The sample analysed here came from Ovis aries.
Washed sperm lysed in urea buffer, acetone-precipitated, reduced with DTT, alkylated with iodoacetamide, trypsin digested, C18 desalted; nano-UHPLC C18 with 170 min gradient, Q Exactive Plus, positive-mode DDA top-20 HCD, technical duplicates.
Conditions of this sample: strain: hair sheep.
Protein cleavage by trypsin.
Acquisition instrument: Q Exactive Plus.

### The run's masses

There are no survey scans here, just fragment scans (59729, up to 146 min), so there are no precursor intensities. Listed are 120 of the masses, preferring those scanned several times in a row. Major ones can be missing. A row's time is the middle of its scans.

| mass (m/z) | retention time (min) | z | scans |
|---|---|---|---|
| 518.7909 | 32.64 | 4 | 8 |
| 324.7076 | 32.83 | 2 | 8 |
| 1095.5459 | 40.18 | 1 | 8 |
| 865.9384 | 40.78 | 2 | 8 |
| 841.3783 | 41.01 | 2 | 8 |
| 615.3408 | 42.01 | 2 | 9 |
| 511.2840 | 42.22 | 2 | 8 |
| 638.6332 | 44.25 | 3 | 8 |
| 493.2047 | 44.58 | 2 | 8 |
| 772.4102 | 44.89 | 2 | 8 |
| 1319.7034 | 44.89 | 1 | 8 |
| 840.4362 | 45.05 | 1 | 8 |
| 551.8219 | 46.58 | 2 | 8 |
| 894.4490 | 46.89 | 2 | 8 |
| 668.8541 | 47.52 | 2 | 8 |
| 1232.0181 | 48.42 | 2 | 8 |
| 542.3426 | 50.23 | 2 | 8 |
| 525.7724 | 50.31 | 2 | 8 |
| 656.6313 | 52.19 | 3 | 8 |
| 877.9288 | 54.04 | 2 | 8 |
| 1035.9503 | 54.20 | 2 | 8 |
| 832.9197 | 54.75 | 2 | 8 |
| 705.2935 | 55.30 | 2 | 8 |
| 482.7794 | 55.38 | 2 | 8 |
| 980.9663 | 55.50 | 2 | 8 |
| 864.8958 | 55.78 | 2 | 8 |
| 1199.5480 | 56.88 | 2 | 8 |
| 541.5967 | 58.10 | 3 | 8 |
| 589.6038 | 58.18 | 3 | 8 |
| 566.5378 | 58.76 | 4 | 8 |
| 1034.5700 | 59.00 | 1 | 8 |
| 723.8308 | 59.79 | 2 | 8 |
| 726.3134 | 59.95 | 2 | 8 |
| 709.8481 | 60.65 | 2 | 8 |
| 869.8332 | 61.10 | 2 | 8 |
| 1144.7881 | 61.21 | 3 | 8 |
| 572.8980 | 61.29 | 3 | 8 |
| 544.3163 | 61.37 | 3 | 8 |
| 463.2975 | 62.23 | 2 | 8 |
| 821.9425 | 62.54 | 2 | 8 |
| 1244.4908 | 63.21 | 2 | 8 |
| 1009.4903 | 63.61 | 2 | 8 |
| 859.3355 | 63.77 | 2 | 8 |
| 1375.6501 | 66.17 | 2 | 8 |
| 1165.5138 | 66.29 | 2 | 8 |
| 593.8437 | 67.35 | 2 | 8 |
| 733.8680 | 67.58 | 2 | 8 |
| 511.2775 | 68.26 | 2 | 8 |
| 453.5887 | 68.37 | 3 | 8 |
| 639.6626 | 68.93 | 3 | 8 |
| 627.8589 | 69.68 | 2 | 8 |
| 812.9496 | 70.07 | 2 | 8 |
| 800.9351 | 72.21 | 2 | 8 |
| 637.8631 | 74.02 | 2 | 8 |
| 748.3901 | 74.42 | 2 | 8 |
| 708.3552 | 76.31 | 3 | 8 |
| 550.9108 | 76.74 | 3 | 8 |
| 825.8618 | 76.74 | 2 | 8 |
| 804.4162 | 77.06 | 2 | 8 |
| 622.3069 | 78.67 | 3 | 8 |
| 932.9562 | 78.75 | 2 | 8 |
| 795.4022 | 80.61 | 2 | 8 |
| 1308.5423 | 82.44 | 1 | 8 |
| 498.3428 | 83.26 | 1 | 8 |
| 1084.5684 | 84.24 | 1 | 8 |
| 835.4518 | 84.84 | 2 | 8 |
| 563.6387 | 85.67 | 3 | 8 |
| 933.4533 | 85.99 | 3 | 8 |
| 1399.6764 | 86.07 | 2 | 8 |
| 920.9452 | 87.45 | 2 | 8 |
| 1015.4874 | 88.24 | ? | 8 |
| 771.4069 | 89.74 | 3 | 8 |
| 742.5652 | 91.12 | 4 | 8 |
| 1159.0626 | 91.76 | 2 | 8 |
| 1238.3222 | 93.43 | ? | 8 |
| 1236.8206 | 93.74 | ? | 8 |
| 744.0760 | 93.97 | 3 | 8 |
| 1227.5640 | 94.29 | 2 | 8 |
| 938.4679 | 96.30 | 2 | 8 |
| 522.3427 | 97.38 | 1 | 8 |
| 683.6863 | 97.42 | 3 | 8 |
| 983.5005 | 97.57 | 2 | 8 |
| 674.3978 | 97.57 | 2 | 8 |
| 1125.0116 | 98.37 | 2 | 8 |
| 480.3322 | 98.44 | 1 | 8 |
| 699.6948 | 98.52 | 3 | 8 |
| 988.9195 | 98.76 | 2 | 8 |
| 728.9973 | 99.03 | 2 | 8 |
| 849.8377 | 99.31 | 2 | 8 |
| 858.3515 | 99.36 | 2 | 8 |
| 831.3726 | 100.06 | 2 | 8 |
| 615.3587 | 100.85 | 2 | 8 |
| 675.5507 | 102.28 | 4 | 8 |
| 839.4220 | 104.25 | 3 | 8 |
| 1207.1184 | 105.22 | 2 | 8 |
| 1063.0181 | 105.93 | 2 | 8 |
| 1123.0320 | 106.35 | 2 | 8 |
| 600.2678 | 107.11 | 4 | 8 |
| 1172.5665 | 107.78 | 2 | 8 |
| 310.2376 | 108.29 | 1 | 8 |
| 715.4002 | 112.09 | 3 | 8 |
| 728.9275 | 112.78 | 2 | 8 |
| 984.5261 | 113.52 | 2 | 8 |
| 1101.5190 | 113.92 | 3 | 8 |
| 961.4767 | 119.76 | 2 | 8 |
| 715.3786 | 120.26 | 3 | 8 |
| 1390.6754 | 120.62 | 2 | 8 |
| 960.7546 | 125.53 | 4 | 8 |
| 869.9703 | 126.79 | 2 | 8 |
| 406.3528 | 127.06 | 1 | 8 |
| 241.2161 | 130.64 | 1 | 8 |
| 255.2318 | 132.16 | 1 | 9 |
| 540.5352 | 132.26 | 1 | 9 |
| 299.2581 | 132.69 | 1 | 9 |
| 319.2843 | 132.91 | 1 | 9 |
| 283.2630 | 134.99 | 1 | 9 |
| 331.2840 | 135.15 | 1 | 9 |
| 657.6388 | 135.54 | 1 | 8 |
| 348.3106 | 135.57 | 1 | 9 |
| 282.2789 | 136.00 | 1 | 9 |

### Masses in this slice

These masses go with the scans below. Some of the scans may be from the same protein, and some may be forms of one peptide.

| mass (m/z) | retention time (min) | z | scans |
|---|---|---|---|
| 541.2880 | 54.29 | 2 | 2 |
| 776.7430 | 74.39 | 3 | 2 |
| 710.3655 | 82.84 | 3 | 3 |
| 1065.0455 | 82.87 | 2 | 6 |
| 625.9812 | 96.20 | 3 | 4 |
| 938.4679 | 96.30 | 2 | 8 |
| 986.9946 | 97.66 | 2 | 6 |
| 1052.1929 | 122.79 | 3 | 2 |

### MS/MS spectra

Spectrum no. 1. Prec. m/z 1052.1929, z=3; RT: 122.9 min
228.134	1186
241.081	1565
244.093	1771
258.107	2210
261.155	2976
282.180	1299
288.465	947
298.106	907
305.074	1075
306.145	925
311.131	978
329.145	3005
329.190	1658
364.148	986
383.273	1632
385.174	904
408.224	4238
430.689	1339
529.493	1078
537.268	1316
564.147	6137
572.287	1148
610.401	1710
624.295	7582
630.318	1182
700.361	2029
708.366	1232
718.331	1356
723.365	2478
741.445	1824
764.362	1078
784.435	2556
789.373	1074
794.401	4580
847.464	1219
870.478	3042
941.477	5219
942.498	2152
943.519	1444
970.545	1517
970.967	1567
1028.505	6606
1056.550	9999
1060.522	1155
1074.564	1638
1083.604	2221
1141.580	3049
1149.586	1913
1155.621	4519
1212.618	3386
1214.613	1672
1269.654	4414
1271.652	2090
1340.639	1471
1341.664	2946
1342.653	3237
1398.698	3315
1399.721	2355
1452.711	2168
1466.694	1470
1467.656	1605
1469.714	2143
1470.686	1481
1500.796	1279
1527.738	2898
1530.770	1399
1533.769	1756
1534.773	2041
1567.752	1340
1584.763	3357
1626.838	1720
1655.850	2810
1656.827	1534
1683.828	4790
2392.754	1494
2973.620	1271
Match: none found

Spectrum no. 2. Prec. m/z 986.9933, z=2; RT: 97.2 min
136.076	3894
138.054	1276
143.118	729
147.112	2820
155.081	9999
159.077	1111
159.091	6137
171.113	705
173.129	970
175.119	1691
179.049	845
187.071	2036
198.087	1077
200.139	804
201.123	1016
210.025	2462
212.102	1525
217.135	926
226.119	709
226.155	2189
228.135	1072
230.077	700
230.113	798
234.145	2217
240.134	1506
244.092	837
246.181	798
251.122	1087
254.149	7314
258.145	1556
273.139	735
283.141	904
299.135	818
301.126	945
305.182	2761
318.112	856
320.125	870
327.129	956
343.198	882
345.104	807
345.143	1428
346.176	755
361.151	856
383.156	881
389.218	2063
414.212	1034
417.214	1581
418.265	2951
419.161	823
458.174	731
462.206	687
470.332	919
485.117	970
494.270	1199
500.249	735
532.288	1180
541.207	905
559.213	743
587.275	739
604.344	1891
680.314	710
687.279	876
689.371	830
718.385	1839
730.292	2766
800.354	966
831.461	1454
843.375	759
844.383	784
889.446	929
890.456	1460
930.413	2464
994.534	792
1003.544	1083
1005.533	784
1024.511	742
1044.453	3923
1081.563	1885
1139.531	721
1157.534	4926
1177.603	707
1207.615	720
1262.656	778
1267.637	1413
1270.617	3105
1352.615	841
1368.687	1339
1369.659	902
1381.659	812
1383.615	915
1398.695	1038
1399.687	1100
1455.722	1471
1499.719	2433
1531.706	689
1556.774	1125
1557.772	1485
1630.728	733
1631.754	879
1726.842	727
Match: PGVYTSTWSYLNWIASK, probability 99%
From: Acrosin (ACR, Q9GL10)
Peaks accounted for:
imm. Y	136.08
y1	147.11
b2	155.08
internal AS	159.08
imm. W	159.09
internal LN-CO	200.14
a3	226.16
internal LN	228.14
y2	234.15
b3	254.15
internal NW	301.13
y3	305.18
a4	389.22
internal LNW	414.21
b4	417.21
y4	418.27
b5-H2O	500.25
b6-H2O	587.28
y5	604.34
y6	718.39
y7	831.46
y8	994.53
y9	1081.56
y10	1267.64
b12-NH3	1352.62
y11	1368.69
y12	1455.72
y13	1556.77
y13 isotope	1557.77

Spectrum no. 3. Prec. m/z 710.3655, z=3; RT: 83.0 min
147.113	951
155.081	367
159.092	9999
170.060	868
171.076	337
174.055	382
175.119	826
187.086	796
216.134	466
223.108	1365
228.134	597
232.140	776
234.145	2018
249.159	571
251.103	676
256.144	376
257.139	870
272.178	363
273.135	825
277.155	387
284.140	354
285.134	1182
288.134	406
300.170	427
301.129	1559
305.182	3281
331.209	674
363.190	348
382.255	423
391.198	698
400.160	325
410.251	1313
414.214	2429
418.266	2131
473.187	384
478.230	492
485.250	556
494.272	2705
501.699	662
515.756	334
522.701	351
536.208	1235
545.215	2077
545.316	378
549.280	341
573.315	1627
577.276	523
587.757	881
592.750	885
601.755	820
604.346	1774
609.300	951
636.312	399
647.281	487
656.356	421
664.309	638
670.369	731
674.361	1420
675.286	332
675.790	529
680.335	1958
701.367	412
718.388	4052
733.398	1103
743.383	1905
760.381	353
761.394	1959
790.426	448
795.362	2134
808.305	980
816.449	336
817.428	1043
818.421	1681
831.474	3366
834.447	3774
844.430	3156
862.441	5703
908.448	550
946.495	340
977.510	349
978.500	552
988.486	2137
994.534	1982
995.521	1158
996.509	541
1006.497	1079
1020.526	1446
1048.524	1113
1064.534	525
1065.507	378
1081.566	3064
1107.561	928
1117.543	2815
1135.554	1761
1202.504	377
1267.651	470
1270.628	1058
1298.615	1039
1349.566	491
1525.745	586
Relative to scan 2, this peptide measures about 156.10 Da heavier. Shared peaks include that scan's y3, y4, y5, y6, y7, y8, y9 and y10. Shifted by that mass: scan 2's b3 to 410.25 (b4 here), b4 to 573.32 (b5 here).
Match: RPGVYTSTWSYLNWIASK, probability 99%
From: Acrosin (ACR, Q9GL10)
Peaks accounted for:
y1	147.11
internal PG	155.08
imm. W	159.09
y2-H2O	216.13
internal SY-CO	223.11
internal LN	228.13
y2	234.15
internal YL-CO	249.16
internal SY	251.10
internal WI-CO	272.18
internal NW-CO	273.14
internal YL	277.16
internal TW	288.13
internal WI	300.17
internal NW	301.13
y3	305.18
a4	382.26
internal YLN	391.20
b4	410.25
internal LNW	414.21
y4	418.27
internal SYLN	478.23
internal NWIA	485.25
b9-H2O++	515.76
a5	545.32
b5	573.32
internal YLNW	577.28
y5	604.35
b6-H2O	656.36
b6	674.36
y6-NH3	701.37
y6	718.39
a7	733.40
b7-H2O	743.38
b7	761.39
y7	831.47
a8	834.45
b8-H2O	844.43
b8	862.44
y8-NH3	977.51
y8	994.53
a9	1020.53
b9	1048.52
y9-NH3	1064.53
y9	1081.57
a10	1107.56
b10-H2O	1117.54
b10	1135.55
y10	1267.65
a11	1270.63
b11	1298.62
b13	1525.75

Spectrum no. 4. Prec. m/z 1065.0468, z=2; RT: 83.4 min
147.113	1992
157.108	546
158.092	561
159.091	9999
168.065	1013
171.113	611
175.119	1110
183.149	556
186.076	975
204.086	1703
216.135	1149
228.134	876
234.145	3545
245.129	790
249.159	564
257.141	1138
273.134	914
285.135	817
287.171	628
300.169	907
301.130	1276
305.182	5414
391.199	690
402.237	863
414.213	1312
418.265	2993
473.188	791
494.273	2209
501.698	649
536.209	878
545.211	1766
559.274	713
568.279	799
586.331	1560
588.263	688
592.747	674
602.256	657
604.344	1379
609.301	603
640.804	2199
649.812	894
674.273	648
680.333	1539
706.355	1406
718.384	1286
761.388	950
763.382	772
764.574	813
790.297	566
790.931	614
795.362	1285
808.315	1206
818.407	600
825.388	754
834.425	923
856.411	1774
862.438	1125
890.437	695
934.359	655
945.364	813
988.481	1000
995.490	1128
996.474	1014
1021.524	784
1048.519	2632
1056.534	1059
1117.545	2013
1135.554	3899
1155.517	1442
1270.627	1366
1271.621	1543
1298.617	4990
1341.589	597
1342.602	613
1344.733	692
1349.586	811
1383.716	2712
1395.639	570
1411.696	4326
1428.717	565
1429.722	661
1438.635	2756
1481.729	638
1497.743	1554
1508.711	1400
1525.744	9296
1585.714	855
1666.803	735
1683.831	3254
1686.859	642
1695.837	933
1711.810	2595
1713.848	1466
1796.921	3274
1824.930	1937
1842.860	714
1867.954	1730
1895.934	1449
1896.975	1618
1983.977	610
The same neutral mass as scan 3, in a different charge state and at about the same time. Recurring here: that scan's b11, b13, y1, y2, y3, y4, y5 and y6.
Match: RPGVYTSTWSYLNWIASK, probability 99%
From: Acrosin (ACR, Q9GL10)
Peaks accounted for:
y1	147.11
imm. W	159.09
y2-H2O	216.14
internal LN	228.13
y2	234.15
internal NW-CO	273.13
y3-H2O	287.17
internal WI	300.17
internal NW	301.13
y3	305.18
internal YLN	391.20
internal LNW	414.21
y4	418.27
b10-H2O++	559.27
b10++	568.28
y5-H2O	586.33
y5	604.34
b11-H2O++	640.80
b11++	649.81
b12++	706.36
y6	718.38
b7	761.39
b13++	763.38
b14++	856.41
b8	862.44
b9	1048.52
precursor-NH3++	1056.53
b10-H2O	1117.55
b10	1135.55
a11	1270.63
a11 isotope	1271.62
b11	1298.62
b12	1411.70
a13	1497.74
b13-NH3	1508.71
b13	1525.74
a14	1683.83
b14	1711.81
b15	1824.93
a16	1867.95
b16	1895.93

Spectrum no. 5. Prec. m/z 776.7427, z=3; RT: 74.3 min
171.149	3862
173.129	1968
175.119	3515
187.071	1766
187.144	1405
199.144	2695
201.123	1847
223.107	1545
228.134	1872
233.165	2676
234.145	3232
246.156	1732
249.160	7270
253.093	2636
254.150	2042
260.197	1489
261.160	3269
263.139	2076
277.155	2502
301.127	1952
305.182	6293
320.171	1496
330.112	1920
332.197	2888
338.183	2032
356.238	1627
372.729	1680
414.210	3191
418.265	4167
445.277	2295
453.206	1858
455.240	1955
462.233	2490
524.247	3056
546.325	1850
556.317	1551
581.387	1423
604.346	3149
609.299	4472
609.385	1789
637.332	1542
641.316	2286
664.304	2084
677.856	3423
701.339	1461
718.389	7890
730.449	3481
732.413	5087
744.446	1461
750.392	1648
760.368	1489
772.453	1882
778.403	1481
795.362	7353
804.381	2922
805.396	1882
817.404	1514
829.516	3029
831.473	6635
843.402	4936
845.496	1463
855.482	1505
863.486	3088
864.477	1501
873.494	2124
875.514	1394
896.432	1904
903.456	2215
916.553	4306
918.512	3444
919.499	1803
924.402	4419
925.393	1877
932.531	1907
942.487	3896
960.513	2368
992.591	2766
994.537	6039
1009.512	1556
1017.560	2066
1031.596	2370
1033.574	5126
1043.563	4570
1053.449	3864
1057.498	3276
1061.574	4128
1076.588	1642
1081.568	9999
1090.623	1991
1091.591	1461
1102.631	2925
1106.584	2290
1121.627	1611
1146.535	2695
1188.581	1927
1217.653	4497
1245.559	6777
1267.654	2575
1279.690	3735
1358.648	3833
Relative to scan 4, this peptide measures about 199.13 Da heavier. Recurring here: that scan's y2, y3, y4, y5 and y6. Moved by the same mass: scan 4's b8 to 1061.57 (b10 here).
Match: AKRPGVYTSTWSYLNWIASK, probability 99%
From: Acrosin (ACR, Q9GL10)
Peaks accounted for:
y4-NH3++	201.12
y2	234.15
internal PGV	254.15
y3	305.18
b3	356.24
y4	418.27
a6	581.39
y5	604.35
b6	609.39
y6	718.39
b7	772.45
y7	831.47
a8	845.50
b8-H2O	855.48
b8	873.49
y8	994.54
a10	1033.57
b10-H2O	1043.56
b10	1061.57
y9	1081.57
y10	1267.65

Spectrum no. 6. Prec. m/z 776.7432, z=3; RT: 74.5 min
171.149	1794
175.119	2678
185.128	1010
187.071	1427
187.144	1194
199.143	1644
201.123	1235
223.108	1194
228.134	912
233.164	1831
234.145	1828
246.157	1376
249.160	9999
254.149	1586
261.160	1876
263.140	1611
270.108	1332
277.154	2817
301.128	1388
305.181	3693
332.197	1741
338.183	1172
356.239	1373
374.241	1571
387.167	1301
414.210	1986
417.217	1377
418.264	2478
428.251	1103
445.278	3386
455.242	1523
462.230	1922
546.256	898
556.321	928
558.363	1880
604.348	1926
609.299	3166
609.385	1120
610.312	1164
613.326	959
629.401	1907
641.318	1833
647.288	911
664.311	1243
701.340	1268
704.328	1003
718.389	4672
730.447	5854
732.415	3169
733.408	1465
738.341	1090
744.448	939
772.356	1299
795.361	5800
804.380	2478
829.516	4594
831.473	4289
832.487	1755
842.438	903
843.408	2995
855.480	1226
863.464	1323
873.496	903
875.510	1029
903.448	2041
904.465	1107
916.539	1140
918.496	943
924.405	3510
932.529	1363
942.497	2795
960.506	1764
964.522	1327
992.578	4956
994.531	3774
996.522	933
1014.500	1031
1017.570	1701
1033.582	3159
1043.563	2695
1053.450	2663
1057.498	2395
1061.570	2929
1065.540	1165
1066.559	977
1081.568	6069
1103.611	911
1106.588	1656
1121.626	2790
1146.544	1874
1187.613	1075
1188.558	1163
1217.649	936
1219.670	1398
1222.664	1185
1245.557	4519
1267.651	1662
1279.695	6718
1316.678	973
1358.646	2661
Same precursor as scan 5 and at about the same time. Recurring here: that scan's y3, y4, y5, y6, y7, y8, y9 and y10.
Match: AKRPGVYTSTWSYLNWIASK, probability 99%
From: Acrosin (ACR, Q9GL10)
Peaks accounted for:
y4-NH3++	201.12
y2	234.15
internal PGV	254.15
y3	305.18
b3	356.24
y4	418.26
b8-H2O++	428.25
y5	604.35
b6	609.39
y6	718.39
y7	831.47
b8-H2O	855.48
b8	873.50
y8	994.53
a10	1033.58
b10-H2O	1043.56
b10	1061.57
y9	1081.57
y10	1267.65
b12-H2O	1316.68

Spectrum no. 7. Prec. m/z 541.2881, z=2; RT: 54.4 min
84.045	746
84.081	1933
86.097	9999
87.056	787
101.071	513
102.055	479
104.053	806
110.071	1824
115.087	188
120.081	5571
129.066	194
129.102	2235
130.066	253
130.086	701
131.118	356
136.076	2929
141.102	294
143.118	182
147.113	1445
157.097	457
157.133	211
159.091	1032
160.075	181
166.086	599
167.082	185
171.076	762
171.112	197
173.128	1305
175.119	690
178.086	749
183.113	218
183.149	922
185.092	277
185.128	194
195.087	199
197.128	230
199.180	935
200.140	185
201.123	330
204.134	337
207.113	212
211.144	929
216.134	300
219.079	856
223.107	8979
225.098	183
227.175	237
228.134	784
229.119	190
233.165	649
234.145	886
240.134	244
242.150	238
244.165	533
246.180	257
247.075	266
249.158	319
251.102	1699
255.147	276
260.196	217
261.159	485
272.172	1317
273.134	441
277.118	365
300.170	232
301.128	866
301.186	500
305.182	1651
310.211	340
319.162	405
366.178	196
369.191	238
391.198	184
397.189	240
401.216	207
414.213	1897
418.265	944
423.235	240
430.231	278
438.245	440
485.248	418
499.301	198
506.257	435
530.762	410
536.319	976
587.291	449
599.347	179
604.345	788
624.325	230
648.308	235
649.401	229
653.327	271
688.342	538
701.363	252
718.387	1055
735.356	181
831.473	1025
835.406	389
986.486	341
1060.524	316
Against scan 2, this peptide measures about 891.41 Da lighter. Shared peaks include scan 2's y1, y2, y3, y4, y5, y6 and y7.
Match: SYLNWIASK, probability 99%
From: Acrosin (ACR, Q9GL10)
Peaks accounted for:
imm. K-NH3	84.08
imm. L/I	86.10
imm. N	87.06
y1-H2O	129.10
y1-NH3	130.09
imm. Y	136.08
y1	147.11
internal IA-CO	157.13
imm. W	159.09
internal IA	185.13
internal LN-CO	200.14
y4-NH3++	201.12
y2-H2O	216.13
a2	223.11
internal LN	228.13
y2	234.15
b2	251.10
internal NW-CO	273.13
internal WI	300.17
internal NW	301.13
y3	305.18
internal YLN	391.20
internal LNW	414.21
y4	418.27
internal NWIA	485.25
y5	604.35
y6-NH3	701.36
y6	718.39
y7	831.47

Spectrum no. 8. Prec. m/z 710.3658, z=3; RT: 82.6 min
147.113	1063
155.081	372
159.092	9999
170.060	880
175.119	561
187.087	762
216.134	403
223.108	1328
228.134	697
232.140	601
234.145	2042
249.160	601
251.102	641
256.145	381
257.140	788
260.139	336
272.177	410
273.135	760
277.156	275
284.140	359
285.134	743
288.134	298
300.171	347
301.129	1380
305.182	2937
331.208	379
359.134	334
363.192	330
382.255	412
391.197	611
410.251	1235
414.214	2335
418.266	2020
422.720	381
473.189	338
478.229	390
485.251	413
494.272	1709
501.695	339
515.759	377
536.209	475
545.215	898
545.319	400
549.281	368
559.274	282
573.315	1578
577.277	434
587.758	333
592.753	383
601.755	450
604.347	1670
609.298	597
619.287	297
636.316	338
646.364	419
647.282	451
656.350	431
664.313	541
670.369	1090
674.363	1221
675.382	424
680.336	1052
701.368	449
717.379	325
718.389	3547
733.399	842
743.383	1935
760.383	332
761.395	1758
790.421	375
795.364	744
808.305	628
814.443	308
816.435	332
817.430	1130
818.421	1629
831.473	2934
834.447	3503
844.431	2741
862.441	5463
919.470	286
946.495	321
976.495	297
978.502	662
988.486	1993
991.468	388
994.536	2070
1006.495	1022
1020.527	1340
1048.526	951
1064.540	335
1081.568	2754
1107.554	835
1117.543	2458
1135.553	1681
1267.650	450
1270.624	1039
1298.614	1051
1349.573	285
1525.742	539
Same precursor as scan 3 and at about the same time. Shared peaks include scan 3's y3, y4, y5, y6, y7, y8, y9 and y10.
Match: RPGVYTSTWSYLNWIASK, probability 99%
From: Acrosin (ACR, Q9GL10)
Peaks accounted for:
y1	147.11
internal PG	155.08
imm. W	159.09
y2-H2O	216.13
internal SY-CO	223.11
internal LN	228.13
y2	234.15
internal YL-CO	249.16
internal SY	251.10
internal TW-CO	260.14
internal WI-CO	272.18
internal NW-CO	273.14
internal YL	277.16
internal TW	288.13
internal WI	300.17
internal NW	301.13
y3	305.18
a4	382.26
internal YLN	391.20
b4	410.25
internal LNW	414.21
y4	418.27
b8-H2O++	422.72
internal SYLN	478.23
internal NWIA	485.25
b9-H2O++	515.76
a5	545.32
b10-H2O++	559.27
b5	573.32
internal YLNW	577.28
y5	604.35
a6	646.36
b6-H2O	656.35
b6	674.36
y6-NH3	701.37
y6	718.39
a7	733.40
b7-H2O	743.38
b7	761.40
y7-NH3	814.44
y7	831.47
a8	834.45
b8-H2O	844.43
b8	862.44
y8	994.54
a9	1020.53
b9	1048.53
y9-NH3	1064.54
y9	1081.57
a10	1107.55
b10-H2O	1117.54
b10	1135.55
y10	1267.65
a11	1270.62
b11	1298.61
b13	1525.74

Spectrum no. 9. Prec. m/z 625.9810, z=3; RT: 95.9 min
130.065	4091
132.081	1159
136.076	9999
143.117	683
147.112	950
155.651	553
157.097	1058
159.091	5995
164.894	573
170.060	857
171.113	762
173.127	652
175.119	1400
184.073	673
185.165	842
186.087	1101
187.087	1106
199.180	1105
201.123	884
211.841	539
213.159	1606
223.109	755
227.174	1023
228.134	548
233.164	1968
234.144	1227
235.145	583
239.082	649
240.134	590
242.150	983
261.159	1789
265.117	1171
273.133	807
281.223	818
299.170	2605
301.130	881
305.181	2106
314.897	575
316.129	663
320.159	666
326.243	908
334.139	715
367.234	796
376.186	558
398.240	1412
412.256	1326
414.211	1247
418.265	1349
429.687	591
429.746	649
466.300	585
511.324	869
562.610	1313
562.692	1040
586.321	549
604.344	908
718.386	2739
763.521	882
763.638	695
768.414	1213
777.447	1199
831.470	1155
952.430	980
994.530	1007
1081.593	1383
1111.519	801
Compared with scan 2, this peptide measures about 97.05 Da lighter. Shared peaks include that scan's y1, y2, y3, y4, y5, y6, y7 and y8. Shifted by that mass: scan 2's b3 to 157.10 (b2 here), b4 to 320.16 (b3 here).
Match: GVYTSTWSYLNWIASK, probability 99%
From: Acrosin (ACR, Q9GL10)
Peaks accounted for:
imm. Y	136.08
y1	147.11
b2	157.10
imm. W	159.09
y4-NH3++	201.12
y2	234.14
y3	305.18
b3	320.16
internal LNW	414.21
y4	418.27
y5	604.34
y6	718.39
y7	831.47
y8	994.53

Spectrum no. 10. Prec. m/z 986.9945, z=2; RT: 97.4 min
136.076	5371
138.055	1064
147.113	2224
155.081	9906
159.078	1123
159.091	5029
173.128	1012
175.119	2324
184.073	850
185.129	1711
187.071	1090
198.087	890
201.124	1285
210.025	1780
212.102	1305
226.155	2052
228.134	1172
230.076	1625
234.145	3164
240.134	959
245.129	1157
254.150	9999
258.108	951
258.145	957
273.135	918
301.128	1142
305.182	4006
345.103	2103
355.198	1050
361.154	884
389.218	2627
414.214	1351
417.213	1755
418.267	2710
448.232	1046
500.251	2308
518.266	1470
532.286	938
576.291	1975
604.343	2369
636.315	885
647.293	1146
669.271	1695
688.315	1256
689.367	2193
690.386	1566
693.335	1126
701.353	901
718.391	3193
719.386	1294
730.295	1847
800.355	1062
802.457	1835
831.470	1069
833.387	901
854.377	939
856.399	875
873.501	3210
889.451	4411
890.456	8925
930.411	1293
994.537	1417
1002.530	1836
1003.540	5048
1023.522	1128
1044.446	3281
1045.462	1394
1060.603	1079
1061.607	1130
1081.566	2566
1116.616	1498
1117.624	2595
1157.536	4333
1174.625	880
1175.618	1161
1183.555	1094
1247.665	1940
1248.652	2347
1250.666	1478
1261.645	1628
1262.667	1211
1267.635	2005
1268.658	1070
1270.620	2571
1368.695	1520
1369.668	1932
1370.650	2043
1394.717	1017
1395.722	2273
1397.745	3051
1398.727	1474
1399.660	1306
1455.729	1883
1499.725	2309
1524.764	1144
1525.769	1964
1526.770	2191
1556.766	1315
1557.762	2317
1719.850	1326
Same precursor as scan 2 and at about the same time. Shared peaks include that scan's y6, y7, y8, y9, y10, y11, y12 and y13.
Match: PGVYTSTWSYLNWIASK, probability 99%
From: Acrosin (ACR, Q9GL10)
Peaks accounted for:
imm. Y	136.08
y1	147.11
b2	155.08
imm. W	159.09
a3	226.16
y2	234.15
b3	254.15
y3	305.18
a4	389.22
internal LNW	414.21
b4	417.21
y4	418.27
b5-H2O	500.25
b5	518.27
y9-H2O++	532.29
y5	604.34
y6-NH3	701.35
y6	718.39
y7	831.47
y8	994.54
y9	1081.57
y10	1267.64
y11	1368.70
y12	1455.73
y13	1556.77
y13 isotope	1557.76
y14	1719.85

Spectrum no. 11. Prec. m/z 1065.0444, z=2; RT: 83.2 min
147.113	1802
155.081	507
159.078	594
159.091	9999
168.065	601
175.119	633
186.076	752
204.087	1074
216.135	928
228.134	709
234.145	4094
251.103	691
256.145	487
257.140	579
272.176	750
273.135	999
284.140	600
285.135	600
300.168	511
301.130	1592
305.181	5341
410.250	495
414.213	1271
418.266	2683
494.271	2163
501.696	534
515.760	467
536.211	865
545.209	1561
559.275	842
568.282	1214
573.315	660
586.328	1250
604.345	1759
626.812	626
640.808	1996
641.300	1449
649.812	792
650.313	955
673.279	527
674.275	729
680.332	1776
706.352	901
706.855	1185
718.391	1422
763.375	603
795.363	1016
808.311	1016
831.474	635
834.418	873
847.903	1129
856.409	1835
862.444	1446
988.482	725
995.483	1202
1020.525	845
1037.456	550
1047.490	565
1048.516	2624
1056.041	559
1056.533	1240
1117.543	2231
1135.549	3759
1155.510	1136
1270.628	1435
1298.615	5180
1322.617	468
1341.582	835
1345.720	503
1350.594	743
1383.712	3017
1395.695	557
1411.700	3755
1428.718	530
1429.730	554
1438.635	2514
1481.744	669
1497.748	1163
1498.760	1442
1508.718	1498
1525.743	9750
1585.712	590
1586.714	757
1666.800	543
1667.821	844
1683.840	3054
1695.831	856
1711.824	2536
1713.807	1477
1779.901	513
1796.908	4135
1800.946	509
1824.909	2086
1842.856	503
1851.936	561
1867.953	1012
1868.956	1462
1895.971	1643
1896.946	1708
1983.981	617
Same neutral mass as scan 3, in a different charge state and at about the same time. Shared peaks include that scan's b13, y1, y2, y3, y4, y5, y6 and y7.
Match: RPGVYTSTWSYLNWIASK, probability 99%
From: Acrosin (ACR, Q9GL10)
Peaks accounted for:
y1	147.11
internal PG	155.08
internal AS	159.08
imm. W	159.09
y2-H2O	216.14
internal LN	228.13
y2	234.15
internal SY	251.10
internal WI-CO	272.18
internal NW-CO	273.14
internal WI	300.17
internal NW	301.13
y3	305.18
b4	410.25
internal LNW	414.21
y4	418.27
b9-H2O++	515.76
b10-H2O++	559.28
b10++	568.28
b5	573.32
y5	604.35
b11-H2O++	640.81
b11-NH3++	641.30
b11++	649.81
b11++ isotope	650.31
b12++	706.35
b12++ isotope	706.86
y6	718.39
b13++	763.38
y7	831.47
b14-NH3++	847.90
b14++	856.41
b8	862.44
a9	1020.53
b9	1048.52
precursor-H2O++	1056.04
precursor-NH3++	1056.53
b10-H2O	1117.54
b10	1135.55
a11	1270.63
b11	1298.62
a12	1383.71
b12	1411.70
a13	1497.75
a13 isotope	1498.76
b13-NH3	1508.72
b13	1525.74
b14	1711.82
a15	1796.91
b15	1824.91

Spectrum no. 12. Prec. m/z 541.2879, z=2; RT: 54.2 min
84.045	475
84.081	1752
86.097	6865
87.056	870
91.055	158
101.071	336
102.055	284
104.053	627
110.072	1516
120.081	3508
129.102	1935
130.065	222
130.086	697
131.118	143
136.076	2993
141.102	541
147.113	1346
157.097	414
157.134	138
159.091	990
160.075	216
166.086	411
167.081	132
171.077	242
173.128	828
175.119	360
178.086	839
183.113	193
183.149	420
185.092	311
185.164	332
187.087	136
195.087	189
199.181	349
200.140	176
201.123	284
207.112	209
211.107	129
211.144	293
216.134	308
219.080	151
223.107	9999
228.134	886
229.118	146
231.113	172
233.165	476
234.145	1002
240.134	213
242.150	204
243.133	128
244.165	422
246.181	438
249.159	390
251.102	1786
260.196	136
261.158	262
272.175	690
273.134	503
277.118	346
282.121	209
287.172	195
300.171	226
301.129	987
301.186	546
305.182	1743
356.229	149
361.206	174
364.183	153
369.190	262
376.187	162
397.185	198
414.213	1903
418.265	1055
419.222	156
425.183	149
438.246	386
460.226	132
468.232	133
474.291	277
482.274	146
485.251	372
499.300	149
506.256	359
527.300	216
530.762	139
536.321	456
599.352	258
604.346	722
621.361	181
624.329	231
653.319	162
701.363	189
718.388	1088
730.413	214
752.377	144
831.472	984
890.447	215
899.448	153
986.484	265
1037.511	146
The same precursor as scan 7 and at about the same time. The peaks in common include that scan's b2, y1, y2, y3, y4, y5, y6 and y7.
Match: SYLNWIASK, probability 99%
From: Acrosin (ACR, Q9GL10)
Peaks accounted for:
imm. K-NH3	84.08
imm. L/I	86.10
imm. N	87.06
y1-H2O	129.10
y1-NH3	130.09
imm. Y	136.08
y1	147.11
imm. W	159.09
internal LN-CO	200.14
y4-NH3++	201.12
y2-H2O	216.13
a2	223.11
internal LN	228.13
y2	234.15
b2	251.10
internal WI-CO	272.18
internal NW-CO	273.13
y3-H2O	287.17
internal WI	300.17
internal NW	301.13
y3	305.18
b3	364.18
internal LNW	414.21
y4	418.27
internal NWIA	485.25
internal LNWI	527.30
y5	604.35
y6-NH3	701.36
y6	718.39
y7	831.47

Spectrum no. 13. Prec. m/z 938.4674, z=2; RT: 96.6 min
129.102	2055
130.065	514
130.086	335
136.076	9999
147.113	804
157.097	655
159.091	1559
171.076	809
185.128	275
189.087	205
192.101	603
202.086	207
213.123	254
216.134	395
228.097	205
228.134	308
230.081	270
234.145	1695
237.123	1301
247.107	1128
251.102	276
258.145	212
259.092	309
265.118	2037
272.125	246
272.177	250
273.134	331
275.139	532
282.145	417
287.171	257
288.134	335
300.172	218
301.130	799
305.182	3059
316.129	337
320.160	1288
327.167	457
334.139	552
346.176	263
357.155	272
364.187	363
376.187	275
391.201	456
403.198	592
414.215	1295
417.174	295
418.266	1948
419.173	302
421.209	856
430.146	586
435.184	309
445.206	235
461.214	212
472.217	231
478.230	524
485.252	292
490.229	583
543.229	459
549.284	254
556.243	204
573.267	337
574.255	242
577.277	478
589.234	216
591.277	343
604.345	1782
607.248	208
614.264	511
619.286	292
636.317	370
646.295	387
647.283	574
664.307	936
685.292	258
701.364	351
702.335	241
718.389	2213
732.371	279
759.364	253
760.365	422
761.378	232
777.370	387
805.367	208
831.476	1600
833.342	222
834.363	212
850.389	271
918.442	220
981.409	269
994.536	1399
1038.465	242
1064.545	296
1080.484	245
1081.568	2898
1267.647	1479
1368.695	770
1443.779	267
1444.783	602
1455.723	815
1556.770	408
The same neutral mass as scan 9, at another charge. The peaks in common include that scan's y1, y2, y3, y4, y5, y6, y7 and y8.
Match: GVYTSTWSYLNWIASK, probability 99%
From: Acrosin (ACR, Q9GL10)
Peaks accounted for:
a2	129.10
y1-NH3	130.09
imm. Y	136.08
y1	147.11
b2	157.10
imm. W	159.09
internal TS-H2O	171.08
internal IA	185.13
internal TS	189.09
y2-H2O	216.13
internal LN	228.13
y2	234.15
internal YT-CO	237.12
internal YT-H2O	247.11
internal SY	251.10
internal YT	265.12
internal WI-CO	272.18
internal NW-CO	273.13
y3-H2O	287.17
internal TW	288.13
internal WI	300.17
internal NW	301.13
y3	305.18
b3	320.16
internal VYT-H2O	346.18
internal VYT	364.19
b4-H2O	403.20
internal LNW	414.22
y4	418.27
b4	421.21
internal SYLN	478.23
internal NWIA	485.25
b5-H2O	490.23
internal YLNW	577.28
b6-H2O	591.28
y5	604.35
y6-NH3	701.36
y6	718.39
y7	831.48
y8	994.54
y9-NH3	1064.55
y9	1081.57
y10	1267.65
y11	1368.70
y12	1455.72
y13	1556.77

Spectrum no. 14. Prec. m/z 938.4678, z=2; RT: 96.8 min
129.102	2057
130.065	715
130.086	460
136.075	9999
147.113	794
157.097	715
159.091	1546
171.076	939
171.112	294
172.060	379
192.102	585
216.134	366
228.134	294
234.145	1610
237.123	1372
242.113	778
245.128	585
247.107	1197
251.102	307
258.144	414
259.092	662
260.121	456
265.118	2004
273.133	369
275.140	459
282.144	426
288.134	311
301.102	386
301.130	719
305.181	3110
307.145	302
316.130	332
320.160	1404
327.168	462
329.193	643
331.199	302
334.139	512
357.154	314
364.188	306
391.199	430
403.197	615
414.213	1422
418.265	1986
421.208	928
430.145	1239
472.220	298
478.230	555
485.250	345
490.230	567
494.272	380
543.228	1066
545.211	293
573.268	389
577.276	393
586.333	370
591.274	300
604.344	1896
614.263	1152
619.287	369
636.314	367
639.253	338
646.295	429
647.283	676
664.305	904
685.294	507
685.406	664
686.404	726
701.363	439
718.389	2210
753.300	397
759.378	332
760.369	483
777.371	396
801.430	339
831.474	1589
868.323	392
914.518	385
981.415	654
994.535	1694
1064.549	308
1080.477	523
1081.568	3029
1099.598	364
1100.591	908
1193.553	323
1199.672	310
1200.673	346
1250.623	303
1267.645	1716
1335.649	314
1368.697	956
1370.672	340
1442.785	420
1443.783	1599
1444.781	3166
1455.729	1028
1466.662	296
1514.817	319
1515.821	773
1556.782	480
Same neutral mass as scan 9, at another charge. Recurring here: that scan's y1, y2, y3, y4, y5, y6, y7 and y8.
Match: GVYTSTWSYLNWIASK, probability 99%
From: Acrosin (ACR, Q9GL10)
Peaks accounted for:
a2	129.10
y1-NH3	130.09
imm. Y	136.08
y1	147.11
b2	157.10
imm. W	159.09
y2-H2O	216.13
internal LN	228.13
y2	234.15
internal YT-CO	237.12
internal YT-H2O	247.11
internal SY	251.10
internal YT	265.12
internal NW-CO	273.13
internal TW	288.13
internal NW	301.13
y3	305.18
b3	320.16
internal VYT	364.19
internal YLN	391.20
b4-H2O	403.20
internal LNW	414.21
y4	418.27
b4	421.21
internal SYLN	478.23
internal NWIA	485.25
b5-H2O	490.23
internal YLNW	577.28
y5-H2O	586.33
b6-H2O	591.27
y5	604.34
y6-NH3	701.36
y6	718.39
y7	831.47
y8	994.54
y9-NH3	1064.55
y9	1081.57
y10-NH3	1250.62
y10	1267.65
y11	1368.70
y12	1455.73
y13	1556.78

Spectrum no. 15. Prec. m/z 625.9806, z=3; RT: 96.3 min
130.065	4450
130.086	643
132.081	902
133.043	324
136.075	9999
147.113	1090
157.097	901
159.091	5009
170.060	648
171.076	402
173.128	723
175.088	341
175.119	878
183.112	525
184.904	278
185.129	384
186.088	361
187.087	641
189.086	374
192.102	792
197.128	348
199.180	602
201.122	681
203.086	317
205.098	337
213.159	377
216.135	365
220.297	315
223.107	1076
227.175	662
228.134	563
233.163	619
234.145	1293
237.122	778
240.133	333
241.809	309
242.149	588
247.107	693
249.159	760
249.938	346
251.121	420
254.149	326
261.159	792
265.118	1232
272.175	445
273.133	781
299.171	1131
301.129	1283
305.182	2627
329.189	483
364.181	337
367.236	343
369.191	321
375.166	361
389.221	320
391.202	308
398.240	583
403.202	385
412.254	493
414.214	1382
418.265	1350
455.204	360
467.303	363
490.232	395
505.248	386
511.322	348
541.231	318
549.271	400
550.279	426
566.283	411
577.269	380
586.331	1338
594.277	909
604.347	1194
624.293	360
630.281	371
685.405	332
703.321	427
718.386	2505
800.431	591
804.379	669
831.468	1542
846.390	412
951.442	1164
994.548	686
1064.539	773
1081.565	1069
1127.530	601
The same neutral mass as scan 13, at another charge and at about the same time. Recurring here: that scan's y1, y2, y3, y4, y5, y6, y7 and y9.
Match: GVYTSTWSYLNWIASK, probability 99%
From: Acrosin (ACR, Q9GL10)
Peaks accounted for:
y1-NH3	130.09
imm. Y	136.08
y1	147.11
b2	157.10
imm. W	159.09
internal TS-H2O	171.08
internal IA	185.13
internal TS	189.09
y4-NH3++	201.12
y2-H2O	216.14
internal LN	228.13
y2	234.15
internal YT-CO	237.12
internal YT-H2O	247.11
internal YT	265.12
internal NW-CO	273.13
internal NW	301.13
y3	305.18
internal STW	375.17
b4-H2O	403.20
internal LNW	414.21
y4	418.27
b5-H2O	490.23
y5-H2O	586.33
y5	604.35
y6	718.39
y7	831.47
y9-NH3	1064.54
y9	1081.57

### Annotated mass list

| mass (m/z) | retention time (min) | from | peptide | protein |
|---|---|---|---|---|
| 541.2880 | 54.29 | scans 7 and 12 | SYLNWIASK | ACR |
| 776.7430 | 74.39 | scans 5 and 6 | AKRPGVYTSTWSYLNWIASK | ACR |
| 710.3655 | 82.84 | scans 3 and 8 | RPGVYTSTWSYLNWIASK | ACR |
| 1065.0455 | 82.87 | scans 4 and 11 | RPGVYTSTWSYLNWIASK | ACR |
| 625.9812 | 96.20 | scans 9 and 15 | GVYTSTWSYLNWIASK | ACR |
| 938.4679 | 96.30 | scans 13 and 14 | GVYTSTWSYLNWIASK | ACR |
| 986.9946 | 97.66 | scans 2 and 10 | PGVYTSTWSYLNWIASK | ACR |
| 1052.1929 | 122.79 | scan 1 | unlabelled | - |

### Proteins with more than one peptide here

- Scans 2, 3, 4, 5, 6, 7, 8, 9, 10, 11, 12, 13, 14 and 15: 5 peptides of Acrosin (ACR, Q9GL10). These scans cover residues 267-286 of its 329 residues.